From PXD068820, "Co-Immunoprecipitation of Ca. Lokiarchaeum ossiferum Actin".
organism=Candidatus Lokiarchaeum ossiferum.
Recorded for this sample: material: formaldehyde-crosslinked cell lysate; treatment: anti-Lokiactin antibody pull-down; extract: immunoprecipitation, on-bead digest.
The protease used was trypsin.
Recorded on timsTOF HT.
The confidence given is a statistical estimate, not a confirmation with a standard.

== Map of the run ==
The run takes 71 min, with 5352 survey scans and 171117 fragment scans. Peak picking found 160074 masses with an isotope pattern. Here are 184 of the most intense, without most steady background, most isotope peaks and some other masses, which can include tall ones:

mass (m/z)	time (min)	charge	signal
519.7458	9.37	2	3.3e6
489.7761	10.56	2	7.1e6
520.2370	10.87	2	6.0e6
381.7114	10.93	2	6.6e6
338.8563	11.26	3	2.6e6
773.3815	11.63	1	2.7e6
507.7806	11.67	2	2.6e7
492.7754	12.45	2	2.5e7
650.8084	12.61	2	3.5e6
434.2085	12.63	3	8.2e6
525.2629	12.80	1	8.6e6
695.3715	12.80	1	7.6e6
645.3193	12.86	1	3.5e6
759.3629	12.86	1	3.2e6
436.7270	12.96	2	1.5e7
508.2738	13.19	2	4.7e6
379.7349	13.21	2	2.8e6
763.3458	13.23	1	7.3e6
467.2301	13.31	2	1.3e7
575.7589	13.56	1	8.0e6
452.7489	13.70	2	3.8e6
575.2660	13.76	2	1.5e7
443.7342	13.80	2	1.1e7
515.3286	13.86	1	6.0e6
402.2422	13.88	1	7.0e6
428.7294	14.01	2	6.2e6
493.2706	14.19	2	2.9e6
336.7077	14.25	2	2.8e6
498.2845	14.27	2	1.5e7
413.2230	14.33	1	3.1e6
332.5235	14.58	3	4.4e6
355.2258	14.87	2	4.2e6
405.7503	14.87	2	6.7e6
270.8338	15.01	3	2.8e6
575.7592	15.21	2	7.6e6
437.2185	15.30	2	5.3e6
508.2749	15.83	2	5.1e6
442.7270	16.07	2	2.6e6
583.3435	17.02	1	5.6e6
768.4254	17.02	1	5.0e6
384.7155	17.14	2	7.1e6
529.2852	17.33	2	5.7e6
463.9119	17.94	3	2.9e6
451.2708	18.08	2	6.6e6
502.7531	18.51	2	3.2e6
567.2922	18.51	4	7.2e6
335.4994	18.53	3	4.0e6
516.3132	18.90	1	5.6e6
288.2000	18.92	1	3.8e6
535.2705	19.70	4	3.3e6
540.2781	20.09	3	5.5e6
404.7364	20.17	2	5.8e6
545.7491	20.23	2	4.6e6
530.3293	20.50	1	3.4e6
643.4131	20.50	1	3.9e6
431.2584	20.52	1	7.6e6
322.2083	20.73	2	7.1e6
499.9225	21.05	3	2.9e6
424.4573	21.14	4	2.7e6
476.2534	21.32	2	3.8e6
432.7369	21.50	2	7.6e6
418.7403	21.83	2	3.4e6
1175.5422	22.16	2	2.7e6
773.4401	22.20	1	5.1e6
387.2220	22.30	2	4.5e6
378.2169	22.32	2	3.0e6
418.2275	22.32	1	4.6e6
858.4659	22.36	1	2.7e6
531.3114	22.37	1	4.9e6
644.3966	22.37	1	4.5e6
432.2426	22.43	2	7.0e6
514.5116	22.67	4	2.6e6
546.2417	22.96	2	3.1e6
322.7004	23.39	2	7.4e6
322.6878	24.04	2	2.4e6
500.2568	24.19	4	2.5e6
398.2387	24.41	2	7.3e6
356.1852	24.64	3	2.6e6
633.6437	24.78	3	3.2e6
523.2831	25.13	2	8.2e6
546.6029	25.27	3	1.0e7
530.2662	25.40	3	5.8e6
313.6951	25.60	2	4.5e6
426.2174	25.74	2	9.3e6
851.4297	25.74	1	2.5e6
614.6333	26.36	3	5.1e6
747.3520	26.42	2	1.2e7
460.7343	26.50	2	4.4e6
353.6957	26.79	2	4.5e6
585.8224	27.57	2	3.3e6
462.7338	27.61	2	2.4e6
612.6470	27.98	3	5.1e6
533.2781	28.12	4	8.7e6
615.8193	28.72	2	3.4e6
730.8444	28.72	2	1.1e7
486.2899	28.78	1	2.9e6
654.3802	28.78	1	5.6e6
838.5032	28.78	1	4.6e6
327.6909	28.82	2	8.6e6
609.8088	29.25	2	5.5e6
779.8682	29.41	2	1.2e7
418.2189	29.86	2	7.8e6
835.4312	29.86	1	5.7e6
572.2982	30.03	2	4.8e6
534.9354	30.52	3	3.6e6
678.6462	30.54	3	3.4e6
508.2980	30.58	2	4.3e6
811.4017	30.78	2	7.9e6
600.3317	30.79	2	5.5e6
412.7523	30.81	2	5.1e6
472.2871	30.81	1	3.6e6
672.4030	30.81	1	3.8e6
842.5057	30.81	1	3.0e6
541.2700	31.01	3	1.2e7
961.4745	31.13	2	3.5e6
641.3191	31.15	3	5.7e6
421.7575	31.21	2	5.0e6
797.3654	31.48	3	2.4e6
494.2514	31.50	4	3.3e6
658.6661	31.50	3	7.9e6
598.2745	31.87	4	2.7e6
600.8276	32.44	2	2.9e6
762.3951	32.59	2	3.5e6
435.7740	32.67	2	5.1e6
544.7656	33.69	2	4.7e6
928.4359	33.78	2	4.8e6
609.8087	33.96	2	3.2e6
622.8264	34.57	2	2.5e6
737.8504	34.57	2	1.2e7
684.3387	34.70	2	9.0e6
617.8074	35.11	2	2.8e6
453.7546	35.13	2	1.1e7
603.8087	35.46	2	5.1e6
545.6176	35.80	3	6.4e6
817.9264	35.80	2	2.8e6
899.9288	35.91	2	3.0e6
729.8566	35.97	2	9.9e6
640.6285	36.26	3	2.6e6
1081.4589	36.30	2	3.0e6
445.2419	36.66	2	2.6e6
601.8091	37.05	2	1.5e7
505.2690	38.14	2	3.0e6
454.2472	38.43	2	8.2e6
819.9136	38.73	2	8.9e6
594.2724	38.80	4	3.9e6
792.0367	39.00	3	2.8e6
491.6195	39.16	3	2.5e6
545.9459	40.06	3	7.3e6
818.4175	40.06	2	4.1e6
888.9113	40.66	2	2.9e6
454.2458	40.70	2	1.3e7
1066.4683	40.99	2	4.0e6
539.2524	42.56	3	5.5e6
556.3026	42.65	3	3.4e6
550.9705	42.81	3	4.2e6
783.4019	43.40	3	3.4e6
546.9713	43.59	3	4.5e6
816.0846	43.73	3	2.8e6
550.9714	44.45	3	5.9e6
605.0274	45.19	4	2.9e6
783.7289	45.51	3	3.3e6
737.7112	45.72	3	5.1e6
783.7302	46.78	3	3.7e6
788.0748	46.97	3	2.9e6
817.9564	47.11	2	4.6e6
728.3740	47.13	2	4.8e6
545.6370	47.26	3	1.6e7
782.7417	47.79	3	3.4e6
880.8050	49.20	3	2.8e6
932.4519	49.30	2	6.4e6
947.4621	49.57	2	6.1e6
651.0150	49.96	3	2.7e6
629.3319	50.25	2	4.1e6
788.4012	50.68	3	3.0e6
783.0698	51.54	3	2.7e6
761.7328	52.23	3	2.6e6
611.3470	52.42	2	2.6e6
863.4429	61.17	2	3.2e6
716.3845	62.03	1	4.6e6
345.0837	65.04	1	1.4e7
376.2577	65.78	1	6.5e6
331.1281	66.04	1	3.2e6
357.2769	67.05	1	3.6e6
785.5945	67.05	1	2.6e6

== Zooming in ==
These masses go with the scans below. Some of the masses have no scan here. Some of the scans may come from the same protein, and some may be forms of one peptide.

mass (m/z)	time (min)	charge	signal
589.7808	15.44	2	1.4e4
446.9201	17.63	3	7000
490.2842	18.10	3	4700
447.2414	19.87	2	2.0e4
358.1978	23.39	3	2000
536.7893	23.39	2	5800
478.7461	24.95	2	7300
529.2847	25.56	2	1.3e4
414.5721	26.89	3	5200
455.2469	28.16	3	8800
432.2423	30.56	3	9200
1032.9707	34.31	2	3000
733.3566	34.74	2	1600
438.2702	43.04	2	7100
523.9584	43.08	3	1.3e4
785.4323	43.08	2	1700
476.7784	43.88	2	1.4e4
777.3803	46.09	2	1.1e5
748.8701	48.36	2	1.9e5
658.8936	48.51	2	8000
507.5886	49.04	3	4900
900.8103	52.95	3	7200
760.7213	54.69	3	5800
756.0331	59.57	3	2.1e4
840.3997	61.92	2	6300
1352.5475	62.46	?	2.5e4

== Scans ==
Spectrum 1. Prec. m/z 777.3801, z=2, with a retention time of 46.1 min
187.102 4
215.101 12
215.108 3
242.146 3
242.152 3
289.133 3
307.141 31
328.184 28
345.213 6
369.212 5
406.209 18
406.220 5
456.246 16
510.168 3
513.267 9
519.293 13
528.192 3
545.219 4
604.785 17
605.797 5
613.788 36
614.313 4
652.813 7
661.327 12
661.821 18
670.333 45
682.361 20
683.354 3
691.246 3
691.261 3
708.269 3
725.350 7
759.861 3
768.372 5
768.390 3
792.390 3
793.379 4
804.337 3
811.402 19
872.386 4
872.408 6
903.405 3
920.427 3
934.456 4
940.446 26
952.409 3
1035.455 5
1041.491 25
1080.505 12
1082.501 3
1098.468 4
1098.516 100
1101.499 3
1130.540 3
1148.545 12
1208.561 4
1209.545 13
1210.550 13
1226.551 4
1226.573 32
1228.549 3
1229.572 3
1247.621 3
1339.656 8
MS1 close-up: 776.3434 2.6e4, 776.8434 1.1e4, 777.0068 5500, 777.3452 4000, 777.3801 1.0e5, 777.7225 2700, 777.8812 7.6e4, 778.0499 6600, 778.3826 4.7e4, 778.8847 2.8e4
Best candidate: DVLQGTEEYLVC(cam)K
Estimated probability: 99%
Close rivals: none in contention
Annotated peaks: y2 307.141; y3 406.209; y4 519.293; y5 682.361; y6 811.402; y7 940.446; y8 1041.491; y9 1098.516; y10 1226.573; y10++ 613.788; y11 1339.656; y11++ 670.333; b2 215.101; b3 328.184; b4 456.246; b5 513.267; b6 614.313; b8 872.408; b9 1035.455; b10 1148.545; b11 1247.621; y2-H2O 289.133; y6-H2O 793.379; y9-H2O 1080.505; y10-H2O 1208.561; y10-NH3 1209.545; y10-H2O++ 604.785; y11-H2O++ 661.327; y11-NH3++ 661.821; b7-H2O 725.350; b10-H2O 1130.540; prec-H2O++ 768.372; y10-NH3 M+1 1210.550

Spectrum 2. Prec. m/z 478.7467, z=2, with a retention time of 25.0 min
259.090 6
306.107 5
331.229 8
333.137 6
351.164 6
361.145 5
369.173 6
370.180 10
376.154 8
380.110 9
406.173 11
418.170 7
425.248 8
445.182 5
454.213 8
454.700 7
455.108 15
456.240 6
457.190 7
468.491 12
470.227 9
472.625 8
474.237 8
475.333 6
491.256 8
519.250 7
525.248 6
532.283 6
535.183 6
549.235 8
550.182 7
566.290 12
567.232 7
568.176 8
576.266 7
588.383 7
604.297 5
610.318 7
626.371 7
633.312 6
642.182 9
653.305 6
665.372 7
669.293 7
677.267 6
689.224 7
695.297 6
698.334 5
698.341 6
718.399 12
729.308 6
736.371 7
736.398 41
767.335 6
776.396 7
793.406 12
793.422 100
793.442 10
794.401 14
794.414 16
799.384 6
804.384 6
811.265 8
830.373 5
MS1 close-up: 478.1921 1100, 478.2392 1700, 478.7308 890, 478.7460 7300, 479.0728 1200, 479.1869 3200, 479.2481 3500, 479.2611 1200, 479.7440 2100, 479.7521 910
Best candidate: YGANYGIAK
Estimated probability: 99%
Close rivals: none in contention
Annotated peaks: y3 331.229; y6 665.372; y7 736.398; y8 793.422; b4 406.173; y8-NH3 776.396; prec-NH3++ 470.227

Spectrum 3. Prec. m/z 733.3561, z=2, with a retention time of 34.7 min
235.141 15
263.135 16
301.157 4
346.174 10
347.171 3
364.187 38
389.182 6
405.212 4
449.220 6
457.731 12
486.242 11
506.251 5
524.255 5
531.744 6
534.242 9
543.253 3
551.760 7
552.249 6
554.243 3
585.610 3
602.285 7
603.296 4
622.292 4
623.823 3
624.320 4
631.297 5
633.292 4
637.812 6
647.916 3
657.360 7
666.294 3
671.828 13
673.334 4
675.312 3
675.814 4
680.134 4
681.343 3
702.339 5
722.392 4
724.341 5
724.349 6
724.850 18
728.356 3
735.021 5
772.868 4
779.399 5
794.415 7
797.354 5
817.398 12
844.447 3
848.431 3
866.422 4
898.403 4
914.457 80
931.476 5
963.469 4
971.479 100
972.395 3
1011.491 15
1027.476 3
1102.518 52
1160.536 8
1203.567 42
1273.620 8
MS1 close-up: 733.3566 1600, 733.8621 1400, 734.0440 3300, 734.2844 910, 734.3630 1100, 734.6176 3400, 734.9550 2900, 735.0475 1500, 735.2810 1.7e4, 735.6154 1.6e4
Best candidate: VYTMGPPREELSS
Estimated probability: 99%
Close rivals: none in contention
Annotated peaks: y7 817.398; y8 914.457; y8++ 457.731; y9 971.479; y9++ 486.242; y10 1102.518; y10++ 551.760; y11 1203.567; y11++ 602.285; b2 263.135; b3 364.187; b5 552.249; b10 1160.536; b11 1273.620; y6-H2O 702.339; y8-NH3++ 449.220; y10-NH3++ 543.253; y12-NH3++ 675.312; b3-H2O 346.174; b5-H2O 534.242; b6-H2O 631.297; b12-H2O++ 671.828; a2 235.141; a5 524.255; prec-H2O++ 724.349; prec-NH3++ 724.850; y12-NH3++ M+1 675.814

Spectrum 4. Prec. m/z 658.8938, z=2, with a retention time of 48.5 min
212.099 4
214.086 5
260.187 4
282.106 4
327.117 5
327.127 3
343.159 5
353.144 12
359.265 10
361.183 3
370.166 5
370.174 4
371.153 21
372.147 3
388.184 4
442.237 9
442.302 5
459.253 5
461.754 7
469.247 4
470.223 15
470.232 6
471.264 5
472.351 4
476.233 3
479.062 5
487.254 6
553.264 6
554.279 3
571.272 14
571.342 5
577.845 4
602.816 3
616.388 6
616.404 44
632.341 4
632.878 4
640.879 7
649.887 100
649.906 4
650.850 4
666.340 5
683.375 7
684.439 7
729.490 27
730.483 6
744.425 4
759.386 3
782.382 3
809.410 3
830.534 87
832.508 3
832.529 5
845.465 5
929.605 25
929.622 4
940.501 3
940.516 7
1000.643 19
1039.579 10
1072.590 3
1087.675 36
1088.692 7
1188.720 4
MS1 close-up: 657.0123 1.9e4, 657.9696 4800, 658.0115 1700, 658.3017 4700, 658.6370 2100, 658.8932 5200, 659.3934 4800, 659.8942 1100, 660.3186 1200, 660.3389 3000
Best candidate: QTSAVTLGSLVIK
Estimated probability: 99%
Close rivals: none in contention
Annotated peaks: y3 359.265; y4 472.351; y6 616.404; y7 729.490; y8 830.534; y9 929.605; y10 1000.643; y11 1087.675; y12 1188.720; b4 388.184; b5 487.254; b4-H2O 370.174; b4-NH3 371.153; b5-NH3 470.223; b6-NH3 571.272; b7-H2O 683.375; b10-H2O 940.516; b11-H2O 1039.579; prec-H2O++ 649.887

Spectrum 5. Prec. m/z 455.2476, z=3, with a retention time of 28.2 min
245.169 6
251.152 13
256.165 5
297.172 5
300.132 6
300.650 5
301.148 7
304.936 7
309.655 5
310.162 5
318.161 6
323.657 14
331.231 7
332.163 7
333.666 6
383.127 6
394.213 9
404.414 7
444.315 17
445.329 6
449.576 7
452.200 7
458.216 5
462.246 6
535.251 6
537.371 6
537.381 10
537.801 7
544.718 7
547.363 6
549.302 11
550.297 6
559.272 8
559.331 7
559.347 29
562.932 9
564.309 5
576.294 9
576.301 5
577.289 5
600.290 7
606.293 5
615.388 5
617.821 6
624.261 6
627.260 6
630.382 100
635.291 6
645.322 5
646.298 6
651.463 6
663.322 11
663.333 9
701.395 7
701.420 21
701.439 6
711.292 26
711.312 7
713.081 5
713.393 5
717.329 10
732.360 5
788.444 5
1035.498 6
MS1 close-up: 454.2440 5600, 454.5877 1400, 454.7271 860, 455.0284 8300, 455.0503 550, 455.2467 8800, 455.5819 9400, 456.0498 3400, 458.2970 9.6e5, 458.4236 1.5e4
Best candidate: LHPNNSAADLAIK
Estimated probability: 99%
Close rivals: none in contention
Annotated peaks: y3 331.231; y4 444.315; y5 559.347; y6 630.382; y7 701.420; y8 788.444; b2 251.152; b4 462.246; b5 576.294; b6 663.322; b6++ 332.163; b5-NH3 559.272; b6-H2O 645.322; b6-NH3 646.298; b6-NH3++ 323.657; b7-NH3 717.329; b9-NH3++ 452.200; prec-NH3+++ 449.576

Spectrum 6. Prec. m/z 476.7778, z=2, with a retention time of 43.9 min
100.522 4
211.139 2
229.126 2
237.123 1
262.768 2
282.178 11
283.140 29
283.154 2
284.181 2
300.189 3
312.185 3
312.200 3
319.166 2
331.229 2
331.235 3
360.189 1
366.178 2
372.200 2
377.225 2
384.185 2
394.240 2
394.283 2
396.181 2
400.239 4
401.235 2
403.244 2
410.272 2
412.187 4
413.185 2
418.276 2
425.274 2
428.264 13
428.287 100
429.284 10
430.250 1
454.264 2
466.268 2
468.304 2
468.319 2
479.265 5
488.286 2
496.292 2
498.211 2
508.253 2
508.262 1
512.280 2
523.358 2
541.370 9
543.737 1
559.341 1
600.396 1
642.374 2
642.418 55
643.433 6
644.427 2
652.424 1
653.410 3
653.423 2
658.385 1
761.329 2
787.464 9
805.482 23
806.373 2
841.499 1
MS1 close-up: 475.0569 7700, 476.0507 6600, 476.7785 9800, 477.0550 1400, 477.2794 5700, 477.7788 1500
Best candidate: FYTIPLAK
Estimated probability: 99%
Close rivals: none in contention
Annotated peaks: y3 331.235; y4 428.287; y5 541.370; y6 642.418; y7 805.482; y7++ 403.244; b3 412.187; y7-H2O 787.464; y7-H2O++ 394.240; internal-TIPL 425.274

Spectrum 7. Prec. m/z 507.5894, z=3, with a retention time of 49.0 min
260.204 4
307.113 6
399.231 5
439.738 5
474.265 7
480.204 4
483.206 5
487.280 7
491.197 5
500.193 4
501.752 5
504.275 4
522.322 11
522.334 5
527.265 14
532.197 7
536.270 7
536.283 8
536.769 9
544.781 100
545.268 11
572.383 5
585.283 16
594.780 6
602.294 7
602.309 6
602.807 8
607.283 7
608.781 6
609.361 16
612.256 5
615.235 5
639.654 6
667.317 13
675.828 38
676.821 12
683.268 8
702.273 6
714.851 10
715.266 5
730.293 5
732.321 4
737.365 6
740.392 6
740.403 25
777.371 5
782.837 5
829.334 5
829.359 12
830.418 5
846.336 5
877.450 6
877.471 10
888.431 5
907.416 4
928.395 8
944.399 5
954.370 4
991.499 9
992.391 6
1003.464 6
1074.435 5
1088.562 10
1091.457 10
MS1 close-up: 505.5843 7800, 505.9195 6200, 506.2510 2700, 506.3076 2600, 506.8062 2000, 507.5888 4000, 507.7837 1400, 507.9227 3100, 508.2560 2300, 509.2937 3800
Best candidate: GLFDPNHMSYVLK
Estimated probability: 99%
Close rivals: none in contention
Annotated peaks: y4 522.334; y5 609.361; y6 740.403; y7 877.450; y8 991.499; y9 1088.562; y9++ 544.781; y10++ 602.294; y11++ 675.828; y9-NH3++ 536.270; y11-NH3++ 667.317; internal-PNHM 480.204; internal-PNHMSY 730.293; y9-NH3++ M+1 536.769

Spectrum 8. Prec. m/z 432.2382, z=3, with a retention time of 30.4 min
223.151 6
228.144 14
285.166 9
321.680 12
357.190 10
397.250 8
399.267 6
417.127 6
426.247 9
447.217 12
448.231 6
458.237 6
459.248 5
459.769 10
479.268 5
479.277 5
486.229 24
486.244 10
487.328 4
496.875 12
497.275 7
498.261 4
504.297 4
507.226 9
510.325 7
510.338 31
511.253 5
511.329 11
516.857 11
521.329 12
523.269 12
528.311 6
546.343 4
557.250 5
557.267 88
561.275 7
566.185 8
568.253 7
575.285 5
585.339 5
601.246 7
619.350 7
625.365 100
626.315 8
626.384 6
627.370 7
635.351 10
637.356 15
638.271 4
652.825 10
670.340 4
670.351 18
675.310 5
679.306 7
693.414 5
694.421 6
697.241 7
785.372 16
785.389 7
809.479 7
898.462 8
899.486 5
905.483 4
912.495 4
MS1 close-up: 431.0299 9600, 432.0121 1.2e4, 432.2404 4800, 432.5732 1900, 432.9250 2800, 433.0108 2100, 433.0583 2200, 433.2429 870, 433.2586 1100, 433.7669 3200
Best candidate: AREEAIDLLHK
Estimated probability: 99%
Close rivals: none in contention
Annotated peaks: y3 397.250; y4 510.338; y5 625.365; y7 809.479; b2 228.144; b3 357.190; b4 486.229; b5 557.267; b6 670.351; b7 785.372; b8 898.462; b9-H2O++ 497.275; a4 458.237

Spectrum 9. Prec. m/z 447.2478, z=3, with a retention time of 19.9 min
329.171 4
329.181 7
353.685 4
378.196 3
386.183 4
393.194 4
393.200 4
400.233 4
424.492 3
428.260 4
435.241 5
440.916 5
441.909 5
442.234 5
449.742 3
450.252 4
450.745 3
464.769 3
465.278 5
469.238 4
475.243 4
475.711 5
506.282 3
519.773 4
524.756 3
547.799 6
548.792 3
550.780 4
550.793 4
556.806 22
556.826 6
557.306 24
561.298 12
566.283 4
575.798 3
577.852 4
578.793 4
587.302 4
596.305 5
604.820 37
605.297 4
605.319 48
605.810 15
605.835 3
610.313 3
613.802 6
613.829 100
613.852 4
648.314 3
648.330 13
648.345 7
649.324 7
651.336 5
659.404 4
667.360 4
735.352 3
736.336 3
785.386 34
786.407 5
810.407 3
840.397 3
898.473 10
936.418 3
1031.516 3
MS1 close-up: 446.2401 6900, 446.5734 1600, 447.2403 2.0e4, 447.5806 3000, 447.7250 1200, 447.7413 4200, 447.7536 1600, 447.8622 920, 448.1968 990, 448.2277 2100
Best candidate: INTLIHSN(deam)GNKK
Estimated probability: 90%
Close rivals: INTLIHSNGN(deam)KK, probability 5%
Annotated peaks under the best match: y5 561.298; y6 648.330; y7 785.386; y7++ 393.200; y8 898.473; y8++ 449.742; y9++ 506.282; y10++ 556.806; y11++ 613.829; b3 329.181; y4-H2O 428.260; y10-H2O++ 547.799; y11-H2O++ 604.820; y11-NH3++ 605.319; b10-NH3++ 524.756; internal-TLIH 465.278; y10++ M+1 557.306

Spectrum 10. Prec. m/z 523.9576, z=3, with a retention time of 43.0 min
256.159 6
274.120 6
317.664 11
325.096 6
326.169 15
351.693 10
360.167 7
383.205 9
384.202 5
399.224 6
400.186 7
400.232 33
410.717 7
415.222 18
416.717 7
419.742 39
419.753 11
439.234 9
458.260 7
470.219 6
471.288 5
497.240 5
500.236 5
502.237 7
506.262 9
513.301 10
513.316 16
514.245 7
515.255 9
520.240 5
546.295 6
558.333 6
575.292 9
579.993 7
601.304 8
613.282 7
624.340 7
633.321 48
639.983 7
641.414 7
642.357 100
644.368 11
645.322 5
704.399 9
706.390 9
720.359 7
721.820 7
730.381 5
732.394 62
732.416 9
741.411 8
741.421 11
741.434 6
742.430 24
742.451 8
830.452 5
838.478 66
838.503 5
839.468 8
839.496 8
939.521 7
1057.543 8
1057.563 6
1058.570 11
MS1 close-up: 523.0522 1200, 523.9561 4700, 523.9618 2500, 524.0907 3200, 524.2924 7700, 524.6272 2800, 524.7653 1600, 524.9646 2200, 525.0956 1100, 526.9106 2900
Best candidate: FKDEIVPVEIPQR
Estimated probability: 99%
Close rivals: none in contention
Annotated peaks: y3 400.232; y4 513.316; y5 642.357; y6 741.421; y7 838.478; y7++ 419.742; b4 520.240; b5 633.321; b6 732.394; b7++ 415.222; b9 1057.563; y3-NH3 383.205; y5-H2O 624.340; b4-H2O 502.237; a6 704.399; internal-PVE 326.169

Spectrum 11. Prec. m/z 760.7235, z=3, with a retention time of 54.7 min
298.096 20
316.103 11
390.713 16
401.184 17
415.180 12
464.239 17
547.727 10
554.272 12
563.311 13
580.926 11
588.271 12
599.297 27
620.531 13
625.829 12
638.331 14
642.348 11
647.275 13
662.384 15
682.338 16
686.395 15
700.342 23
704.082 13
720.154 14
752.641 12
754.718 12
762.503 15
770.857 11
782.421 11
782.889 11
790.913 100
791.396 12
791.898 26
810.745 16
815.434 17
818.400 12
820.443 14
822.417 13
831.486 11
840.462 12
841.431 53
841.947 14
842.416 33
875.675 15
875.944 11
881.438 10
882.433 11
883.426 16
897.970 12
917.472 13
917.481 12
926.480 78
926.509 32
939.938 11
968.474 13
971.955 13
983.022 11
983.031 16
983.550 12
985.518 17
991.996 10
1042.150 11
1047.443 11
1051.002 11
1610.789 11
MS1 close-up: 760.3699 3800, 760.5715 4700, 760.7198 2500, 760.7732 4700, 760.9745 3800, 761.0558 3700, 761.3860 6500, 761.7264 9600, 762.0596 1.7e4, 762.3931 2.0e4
Best candidate: ADELGLTPMATIVSHASAGVDPK
Estimated probability: 90%
Close rivals: none in contention
Annotated peaks: y9 881.438; y10 968.474; y16++ 790.913; y17++ 841.431; y18++ 897.970; y19++ 926.480; y20++ 983.031; b6 599.297; b7 700.342; b18++ 883.426; y19-H2O++ 917.481; b3-H2O 298.096; b7-H2O 682.338; prec-H2O+++ 754.718; internal-TPMA 401.184; internal-DELG 415.180; y9 M+1 882.433

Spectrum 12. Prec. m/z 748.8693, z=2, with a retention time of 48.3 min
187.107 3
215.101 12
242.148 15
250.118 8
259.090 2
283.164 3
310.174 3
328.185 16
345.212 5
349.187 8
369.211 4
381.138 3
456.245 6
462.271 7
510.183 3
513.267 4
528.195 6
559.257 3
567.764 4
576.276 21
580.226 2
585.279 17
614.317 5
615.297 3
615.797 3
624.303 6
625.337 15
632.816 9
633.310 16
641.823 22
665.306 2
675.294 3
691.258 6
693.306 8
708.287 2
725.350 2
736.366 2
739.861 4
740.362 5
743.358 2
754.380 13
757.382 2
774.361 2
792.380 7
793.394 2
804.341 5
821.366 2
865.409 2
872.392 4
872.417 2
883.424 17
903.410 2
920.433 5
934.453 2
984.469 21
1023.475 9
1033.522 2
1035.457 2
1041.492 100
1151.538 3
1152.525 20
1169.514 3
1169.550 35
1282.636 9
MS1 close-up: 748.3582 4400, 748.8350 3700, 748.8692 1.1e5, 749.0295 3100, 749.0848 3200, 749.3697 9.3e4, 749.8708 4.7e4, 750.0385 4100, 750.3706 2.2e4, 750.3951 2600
Compared with scan 1, this peptide measures about 57.02 Da lighter. Shared peaks include that scan's b2, b3, b4, b5, b6, b8 and b9. Moved by the same mass: scan 1's y2 to 250.118, y3 to 349.187, y4 to 462.271, y5 to 625.337, y6 to 754.380.
Best candidate: DVLQGTEEYLVCK
Estimated probability: 99%
Close rivals: none in contention
Annotated peaks: y2 250.118; y3 349.187; y4 462.271; y5 625.337; y6 754.380; y7 883.424; y8 984.469; y9 1041.492; y10 1169.550; y10++ 585.279; y11 1282.636; y11++ 641.823; b2 215.101; b3 328.185; b4 456.245; b5 513.267; b6 614.317; b7 743.358; b8 872.392; b9 1035.457; y6-H2O 736.366; y7-H2O 865.409; y9-H2O 1023.475; y10-H2O 1151.538; y10-NH3 1152.525; y10-H2O++ 576.276; y11-H2O++ 632.816; y11-NH3++ 633.310; b3-H2O 310.174; b7-H2O 725.350; a2 187.107; prec-H2O++ 739.861; prec-NH3++ 740.362; internal-LQ 242.148; internal-EE 259.090

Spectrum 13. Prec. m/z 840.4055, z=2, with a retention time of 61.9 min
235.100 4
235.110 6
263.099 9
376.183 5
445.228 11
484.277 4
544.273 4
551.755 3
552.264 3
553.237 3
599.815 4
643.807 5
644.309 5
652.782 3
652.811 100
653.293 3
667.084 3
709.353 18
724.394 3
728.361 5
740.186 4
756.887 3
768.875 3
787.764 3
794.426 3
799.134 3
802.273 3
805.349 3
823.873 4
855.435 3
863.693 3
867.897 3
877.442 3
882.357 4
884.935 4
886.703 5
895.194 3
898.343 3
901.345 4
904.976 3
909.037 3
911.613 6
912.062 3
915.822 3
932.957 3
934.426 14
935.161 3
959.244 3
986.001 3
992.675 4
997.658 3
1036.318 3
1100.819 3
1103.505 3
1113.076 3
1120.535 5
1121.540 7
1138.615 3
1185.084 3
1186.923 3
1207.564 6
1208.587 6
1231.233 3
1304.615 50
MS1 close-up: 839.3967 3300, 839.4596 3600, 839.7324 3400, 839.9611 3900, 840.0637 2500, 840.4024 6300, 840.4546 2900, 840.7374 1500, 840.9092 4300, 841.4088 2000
Best candidate: DFLPSSVTFSW(diox)SFK
Estimated probability: 35%
Close rivals: none in contention
Annotated peaks: y7 934.426; y9 1120.535; y10 1207.564; y11 1304.615; y11++ 652.811; y12++ 709.353; b2 263.099; b3 376.183; y9-NH3 1103.505; y9-H2O++ 551.755; y9-NH3++ 552.264; y11-H2O++ 643.807; y11-NH3++ 644.309; b7-H2O 728.361; a2 235.110; y9 M+1 1121.540

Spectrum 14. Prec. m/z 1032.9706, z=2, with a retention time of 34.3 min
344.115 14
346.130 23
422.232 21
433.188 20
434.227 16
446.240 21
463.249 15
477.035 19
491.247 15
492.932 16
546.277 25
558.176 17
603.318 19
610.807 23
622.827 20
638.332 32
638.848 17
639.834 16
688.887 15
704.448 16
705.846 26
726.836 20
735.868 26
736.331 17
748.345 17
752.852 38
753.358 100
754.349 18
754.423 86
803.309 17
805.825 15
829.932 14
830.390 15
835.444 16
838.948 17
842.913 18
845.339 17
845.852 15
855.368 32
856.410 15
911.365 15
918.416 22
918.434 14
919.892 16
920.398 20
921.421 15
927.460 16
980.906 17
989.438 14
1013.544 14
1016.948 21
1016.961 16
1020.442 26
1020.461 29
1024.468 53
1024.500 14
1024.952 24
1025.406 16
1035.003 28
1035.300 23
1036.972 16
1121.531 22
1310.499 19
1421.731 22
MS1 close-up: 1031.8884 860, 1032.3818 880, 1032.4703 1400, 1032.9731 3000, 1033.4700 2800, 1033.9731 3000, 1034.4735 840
Best candidate: PQTIYC(cam)SQC(cam)GDPSPLGQR with an M+1 precursor
Estimated probability: 50%
Close rivals: none in contention
Annotated peaks: y7 754.423; b5 603.318; b11 1310.499; b4-H2O 422.232

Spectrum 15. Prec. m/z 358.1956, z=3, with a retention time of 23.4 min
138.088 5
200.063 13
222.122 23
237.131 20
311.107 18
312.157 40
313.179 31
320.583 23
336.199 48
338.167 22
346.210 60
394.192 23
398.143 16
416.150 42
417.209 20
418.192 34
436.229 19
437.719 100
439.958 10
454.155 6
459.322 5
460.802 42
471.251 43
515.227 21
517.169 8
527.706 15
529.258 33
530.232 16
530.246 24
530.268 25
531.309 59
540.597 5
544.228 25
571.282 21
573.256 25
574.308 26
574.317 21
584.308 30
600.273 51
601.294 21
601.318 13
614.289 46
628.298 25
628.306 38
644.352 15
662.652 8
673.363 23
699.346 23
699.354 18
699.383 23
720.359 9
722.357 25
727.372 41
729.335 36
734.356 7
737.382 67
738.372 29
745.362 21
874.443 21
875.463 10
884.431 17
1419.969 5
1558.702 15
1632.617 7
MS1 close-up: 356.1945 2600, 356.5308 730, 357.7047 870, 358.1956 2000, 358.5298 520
Best candidate: VVHYDLAQK
Estimated probability: 99%
Close rivals: none in contention
Annotated peaks: y2++ 138.088; y3 346.210; y5 574.317; y6 737.382; y7 874.443; y7++ 437.719; b3 336.199; b5 614.289; b6 727.372; y6-NH3 720.359; a6 699.383

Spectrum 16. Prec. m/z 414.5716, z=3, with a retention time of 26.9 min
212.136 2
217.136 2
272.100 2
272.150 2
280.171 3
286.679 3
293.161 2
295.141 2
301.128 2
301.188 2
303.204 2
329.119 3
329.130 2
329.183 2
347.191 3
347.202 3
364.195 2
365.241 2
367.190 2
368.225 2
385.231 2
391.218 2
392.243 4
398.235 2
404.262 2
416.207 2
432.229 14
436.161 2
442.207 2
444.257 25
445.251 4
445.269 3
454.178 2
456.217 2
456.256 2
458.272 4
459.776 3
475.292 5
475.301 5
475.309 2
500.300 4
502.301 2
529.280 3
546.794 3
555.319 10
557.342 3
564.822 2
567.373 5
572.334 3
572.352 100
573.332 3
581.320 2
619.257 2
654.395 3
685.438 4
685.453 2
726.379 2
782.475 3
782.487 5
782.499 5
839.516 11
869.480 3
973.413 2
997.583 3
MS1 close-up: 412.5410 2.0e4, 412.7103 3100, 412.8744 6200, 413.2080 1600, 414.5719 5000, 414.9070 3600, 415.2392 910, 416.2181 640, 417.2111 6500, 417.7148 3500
Best candidate: IMGTGPIPATRK
Estimated probability: 99%
Close rivals: none in contention
Annotated peaks: y3 404.262; y4 475.301; y5 572.352; y5++ 286.679; y6 685.438; y7 782.487; y8 839.516; y10 997.583; y11++ 564.822; y4-NH3 458.272; a2 217.136

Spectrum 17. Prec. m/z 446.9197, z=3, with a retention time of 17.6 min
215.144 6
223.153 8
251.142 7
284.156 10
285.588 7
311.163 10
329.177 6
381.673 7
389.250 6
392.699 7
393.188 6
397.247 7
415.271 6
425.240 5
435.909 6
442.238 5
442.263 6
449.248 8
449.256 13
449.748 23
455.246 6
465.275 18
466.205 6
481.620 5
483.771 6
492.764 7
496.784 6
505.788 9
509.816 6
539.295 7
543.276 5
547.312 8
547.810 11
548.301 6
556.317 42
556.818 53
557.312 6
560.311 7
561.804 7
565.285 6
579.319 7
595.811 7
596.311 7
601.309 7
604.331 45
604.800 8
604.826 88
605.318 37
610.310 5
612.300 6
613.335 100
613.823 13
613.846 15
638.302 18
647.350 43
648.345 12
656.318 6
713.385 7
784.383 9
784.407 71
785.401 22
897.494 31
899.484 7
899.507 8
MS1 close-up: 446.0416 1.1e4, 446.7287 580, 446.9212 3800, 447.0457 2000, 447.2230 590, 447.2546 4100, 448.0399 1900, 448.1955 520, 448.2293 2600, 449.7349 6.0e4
Against scan 9, this peptide measures about 0.98 Da lighter. Shared peaks include that scan's b3. Moved by the same mass, divided by the ion's charge: scan 9's y5 to 560.311, y6 to 647.350, y7 to 784.407, y8 to 897.494, y8++ to 449.248.
Best candidate: INTLIHSNGNKK
Estimated probability: 99%
Close rivals: none in contention
Annotated peaks: y3 389.250; y5 560.311; y6 647.350; y7 784.407; y8 897.494; y8++ 449.248; y9++ 505.788; y10++ 556.317; y11++ 613.335; b3 329.177; b4 442.263; y9-H2O++ 496.784; y10-H2O++ 547.312; y10-NH3++ 547.810; y11-H2O++ 604.331; y11-NH3++ 604.826; b4-NH3 425.240; y10++ M+1 556.818

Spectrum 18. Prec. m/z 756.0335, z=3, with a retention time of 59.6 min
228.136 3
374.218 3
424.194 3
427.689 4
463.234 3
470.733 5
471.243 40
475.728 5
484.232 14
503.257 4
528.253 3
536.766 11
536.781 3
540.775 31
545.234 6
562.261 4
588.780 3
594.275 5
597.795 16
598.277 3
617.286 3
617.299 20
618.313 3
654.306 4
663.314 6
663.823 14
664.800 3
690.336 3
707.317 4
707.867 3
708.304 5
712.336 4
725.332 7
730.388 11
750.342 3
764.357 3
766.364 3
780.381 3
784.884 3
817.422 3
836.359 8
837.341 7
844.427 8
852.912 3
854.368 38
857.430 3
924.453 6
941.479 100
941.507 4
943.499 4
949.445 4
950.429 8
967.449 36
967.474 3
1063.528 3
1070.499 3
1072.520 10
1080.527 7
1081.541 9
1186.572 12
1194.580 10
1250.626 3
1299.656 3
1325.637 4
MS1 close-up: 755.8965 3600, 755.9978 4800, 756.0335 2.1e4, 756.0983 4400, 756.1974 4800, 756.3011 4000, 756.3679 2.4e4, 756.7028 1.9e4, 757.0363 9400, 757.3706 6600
Best candidate: unassigned

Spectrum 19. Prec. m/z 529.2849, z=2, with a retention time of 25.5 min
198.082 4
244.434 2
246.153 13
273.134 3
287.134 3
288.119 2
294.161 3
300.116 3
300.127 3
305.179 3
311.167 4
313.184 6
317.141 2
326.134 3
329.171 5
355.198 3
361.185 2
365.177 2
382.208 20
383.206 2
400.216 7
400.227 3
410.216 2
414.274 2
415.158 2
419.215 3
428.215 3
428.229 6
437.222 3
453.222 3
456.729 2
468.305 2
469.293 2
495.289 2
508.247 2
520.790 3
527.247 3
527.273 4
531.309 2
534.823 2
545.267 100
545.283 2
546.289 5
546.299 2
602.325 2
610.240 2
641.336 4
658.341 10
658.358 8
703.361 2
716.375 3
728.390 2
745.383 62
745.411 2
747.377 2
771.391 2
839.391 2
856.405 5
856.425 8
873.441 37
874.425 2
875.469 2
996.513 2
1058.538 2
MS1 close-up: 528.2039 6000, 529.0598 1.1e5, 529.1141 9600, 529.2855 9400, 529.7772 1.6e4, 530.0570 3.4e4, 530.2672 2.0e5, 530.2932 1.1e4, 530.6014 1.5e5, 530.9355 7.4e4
Best candidate: AIQSLPSDAR
Estimated probability: 99%
Close rivals: none in contention
Annotated peaks: y2 246.153; y3 361.185; y5 545.267; y5++ 273.134; y6 658.358; y7 745.383; y8 873.441; y8++ 437.222; b3 313.184; b4 400.216; y5-H2O 527.247; y6-NH3 641.336; y8-NH3 856.425; y8-H2O++ 428.215; b4-H2O 382.208; b5-H2O 495.289; internal-PSD 300.116

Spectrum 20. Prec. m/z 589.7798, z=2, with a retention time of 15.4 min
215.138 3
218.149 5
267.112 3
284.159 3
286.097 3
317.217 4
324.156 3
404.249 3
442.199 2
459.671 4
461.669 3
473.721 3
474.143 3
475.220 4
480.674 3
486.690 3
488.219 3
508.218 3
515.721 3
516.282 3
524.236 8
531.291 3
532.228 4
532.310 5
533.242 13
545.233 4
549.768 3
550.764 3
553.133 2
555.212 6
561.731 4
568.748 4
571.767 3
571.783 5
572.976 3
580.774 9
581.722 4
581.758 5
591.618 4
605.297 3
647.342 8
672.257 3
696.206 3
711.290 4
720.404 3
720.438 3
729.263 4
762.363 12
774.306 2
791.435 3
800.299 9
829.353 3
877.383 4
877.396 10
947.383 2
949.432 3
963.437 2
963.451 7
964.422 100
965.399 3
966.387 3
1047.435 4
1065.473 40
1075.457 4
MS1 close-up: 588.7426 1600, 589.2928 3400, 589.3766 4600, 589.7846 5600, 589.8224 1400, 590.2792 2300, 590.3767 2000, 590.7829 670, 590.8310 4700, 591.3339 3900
Best candidate: ITSDDDQSVAK
Estimated probability: 99%
Close rivals: none in contention
Annotated peaks: y2 218.149; y3 317.217; y4 404.249; y5 532.310; y6 647.342; y7 762.363; y8 877.396; y9 964.422; y10 1065.473; y10++ 533.242; b2 215.138; b5 532.228; y9-NH3 947.383; y10-H2O++ 524.236; b3-H2O 284.159; prec-H2O++ 580.774

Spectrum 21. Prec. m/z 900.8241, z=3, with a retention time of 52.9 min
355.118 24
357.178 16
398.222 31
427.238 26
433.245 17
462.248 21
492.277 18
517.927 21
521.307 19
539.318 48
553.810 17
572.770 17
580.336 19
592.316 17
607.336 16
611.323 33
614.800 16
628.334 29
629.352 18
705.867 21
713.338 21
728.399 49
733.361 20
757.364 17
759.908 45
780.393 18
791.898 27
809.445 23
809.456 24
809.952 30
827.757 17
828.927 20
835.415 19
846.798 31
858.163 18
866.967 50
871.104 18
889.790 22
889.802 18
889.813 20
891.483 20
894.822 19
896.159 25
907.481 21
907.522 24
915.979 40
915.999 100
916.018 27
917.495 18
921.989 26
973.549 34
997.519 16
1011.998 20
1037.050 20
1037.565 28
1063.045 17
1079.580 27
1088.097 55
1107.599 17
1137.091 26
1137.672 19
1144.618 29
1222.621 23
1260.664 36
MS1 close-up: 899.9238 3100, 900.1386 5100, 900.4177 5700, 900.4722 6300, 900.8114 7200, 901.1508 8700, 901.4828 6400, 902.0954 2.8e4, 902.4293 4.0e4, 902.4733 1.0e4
Best candidate: ELGLNTEIVNVNGGAIAIGHPIGASGAR
Estimated probability: 90%
Close rivals: none in contention
Annotated peaks: y8 728.399; y12++ 553.810; y17++ 759.908; y18++ 809.445; y20++ 915.999; y22++ 1037.050; y24++ 1144.618; b6 628.334; b7 757.364; y20-NH3++ 907.481; prec-H2O+++ 894.822; y18++ M+1 809.952

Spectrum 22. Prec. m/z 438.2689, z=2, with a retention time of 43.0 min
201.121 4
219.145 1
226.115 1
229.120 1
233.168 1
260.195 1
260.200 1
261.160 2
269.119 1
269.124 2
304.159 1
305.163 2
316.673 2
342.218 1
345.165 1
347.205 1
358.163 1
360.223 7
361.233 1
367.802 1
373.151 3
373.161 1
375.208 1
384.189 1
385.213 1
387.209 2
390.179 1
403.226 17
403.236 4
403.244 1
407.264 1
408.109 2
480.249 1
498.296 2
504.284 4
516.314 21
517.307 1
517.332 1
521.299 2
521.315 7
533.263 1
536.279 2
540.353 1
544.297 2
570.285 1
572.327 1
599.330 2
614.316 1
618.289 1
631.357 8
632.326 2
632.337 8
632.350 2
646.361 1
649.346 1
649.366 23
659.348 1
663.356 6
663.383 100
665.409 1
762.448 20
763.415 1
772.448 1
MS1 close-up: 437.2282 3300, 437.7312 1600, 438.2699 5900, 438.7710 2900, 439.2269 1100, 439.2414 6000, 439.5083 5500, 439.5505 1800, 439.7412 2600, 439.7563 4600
Best candidate: LVFIVER
Estimated probability: 95%
Close rivals: none in contention
Annotated peaks: y2 304.159; y3 403.226; y4 516.314; y5 663.383; y6 762.448; b3 360.223; y3-H2O 385.213; y4-H2O 498.296; y5-NH3 646.361; b3-H2O 342.218; internal-FI 261.160

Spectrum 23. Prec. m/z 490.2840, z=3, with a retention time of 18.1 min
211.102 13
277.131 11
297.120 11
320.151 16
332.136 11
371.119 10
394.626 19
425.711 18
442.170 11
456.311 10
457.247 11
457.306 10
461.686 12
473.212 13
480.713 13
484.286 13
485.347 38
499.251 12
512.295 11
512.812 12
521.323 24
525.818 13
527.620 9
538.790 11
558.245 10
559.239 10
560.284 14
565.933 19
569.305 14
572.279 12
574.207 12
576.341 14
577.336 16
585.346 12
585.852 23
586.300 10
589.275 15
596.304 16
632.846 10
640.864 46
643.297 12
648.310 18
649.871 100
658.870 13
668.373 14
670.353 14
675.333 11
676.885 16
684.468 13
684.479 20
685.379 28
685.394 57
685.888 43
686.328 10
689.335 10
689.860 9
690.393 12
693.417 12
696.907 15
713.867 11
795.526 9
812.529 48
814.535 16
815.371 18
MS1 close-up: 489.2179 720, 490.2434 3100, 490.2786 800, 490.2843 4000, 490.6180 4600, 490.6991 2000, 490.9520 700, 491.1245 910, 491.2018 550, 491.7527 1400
Best candidate: VAEEEVQAKPIKK
Estimated probability: 99%
Close rivals: none in contention
Annotated peaks: y4 485.347; y6 684.479; y7 812.529; y8++ 456.311; y10++ 585.346; y11++ 649.871; y12++ 685.394; b5 558.245; y10-H2O++ 576.341; y11-H2O++ 640.864; y12-NH3++ 676.885; prec-H2O+++ 484.286

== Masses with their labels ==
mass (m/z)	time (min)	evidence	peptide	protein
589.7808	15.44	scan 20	ITSDDDQSVAK	PCI domain-containing protein (A0ABY6HV68)
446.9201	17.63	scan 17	INTLIHSNGNKK	rpl23
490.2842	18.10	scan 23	VAEEEVQAKPIKK	rpl31e
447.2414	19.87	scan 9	INTLIHSN(deam)GNKK (site uncertain)	rpl23
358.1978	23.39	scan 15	VVHYDLAQK	PCI domain-containing protein (A0ABY6HV68)
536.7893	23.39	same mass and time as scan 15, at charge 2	VVHYDLAQK	PCI domain-containing protein (A0ABY6HV68)
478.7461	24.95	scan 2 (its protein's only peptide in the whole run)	YGANYGIAK	Sulfatase N-terminal domain-containing protein (A0ABY6HV27) (rests on one peptide)
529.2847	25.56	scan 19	AIQSLPSDAR	PCI domain-containing protein (A0ABY6HV68)
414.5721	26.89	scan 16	IMGTGPIPATRK	3-ketoacyl-CoA thiolase (A0ABY6HTA3)
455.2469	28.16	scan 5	LHPNNSAADLAIK	rpl23
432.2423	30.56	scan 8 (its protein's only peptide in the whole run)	AREEAIDLLHK	Transglutaminase-like domain-containing protein (A0ABY6HJY1) (rests on one peptide)
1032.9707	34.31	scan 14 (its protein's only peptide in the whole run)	PQTIYC(cam)SQC(cam)GDPSPLGQR with an M+1 precursor (only a guess)	Zinc-ribbon domain-containing protein (A0ABY6HLJ1), if the peptide is right (rests on one peptide)
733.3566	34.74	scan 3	VYTMGPPREELSS	-
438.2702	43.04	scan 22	LVFIVER	rpl23
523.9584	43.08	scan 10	FKDEIVPVEIPQR	3-ketoacyl-CoA thiolase (A0ABY6HTA3)
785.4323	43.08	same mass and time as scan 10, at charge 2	FKDEIVPVEIPQR	3-ketoacyl-CoA thiolase (A0ABY6HTA3)
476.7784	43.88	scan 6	FYTIPLAK	rpl31e
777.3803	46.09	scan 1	DVLQGTEEYLVC(cam)K	-
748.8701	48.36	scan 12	DVLQGTEEYLVCK	-
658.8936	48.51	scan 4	QTSAVTLGSLVIK	3-ketoacyl-CoA thiolase (A0ABY6HTA3)
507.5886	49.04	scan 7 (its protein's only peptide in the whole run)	GLFDPNHMSYVLK	Zinc-ribbon domain-containing protein (A0ABY6HLJ1) (rests on one peptide)
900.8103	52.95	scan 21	ELGLNTEIVNVNGGAIAIGHPIGASGAR	3-ketoacyl-CoA thiolase (A0ABY6HTA3)
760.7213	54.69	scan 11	ADELGLTPMATIVSHASAGVDPK	3-ketoacyl-CoA thiolase (A0ABY6HTA3)
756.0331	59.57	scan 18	not assigned	-
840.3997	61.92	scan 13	DFLPSSVTFSW(diox)SFK (only a guess)	-
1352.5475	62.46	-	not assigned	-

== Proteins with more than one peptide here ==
- Scans 4, 10, 11, 16 and 21: 5 peptides of 3-ketoacyl-CoA thiolase (NEF87_002392, A0ABY6HTA3). These scans cover residues 23-35, 195-207, 265-299 and 330-357 of its 392 residues.
- Scans 5, 9, 17 and 22: 3 peptides of Large ribosomal subunit protein uL23 (rpl23, A0ABY6HVP3). These scans cover residues 28-34, 56-67 and 72-84 of its 88 residues.
- Scans 6 and 23: 2 peptides of Large ribosomal subunit protein eL31 (rpl31e, A0ABY6HQX4). These scans cover residues 13-25 and 70-77 of its 149 residues.
- Scans 15, 19 and 20: 3 peptides of PCI domain-containing protein (NEF87_003698, A0ABY6HV68). These scans cover residues 172-180, 483-492 and 642-652 of its 697 residues.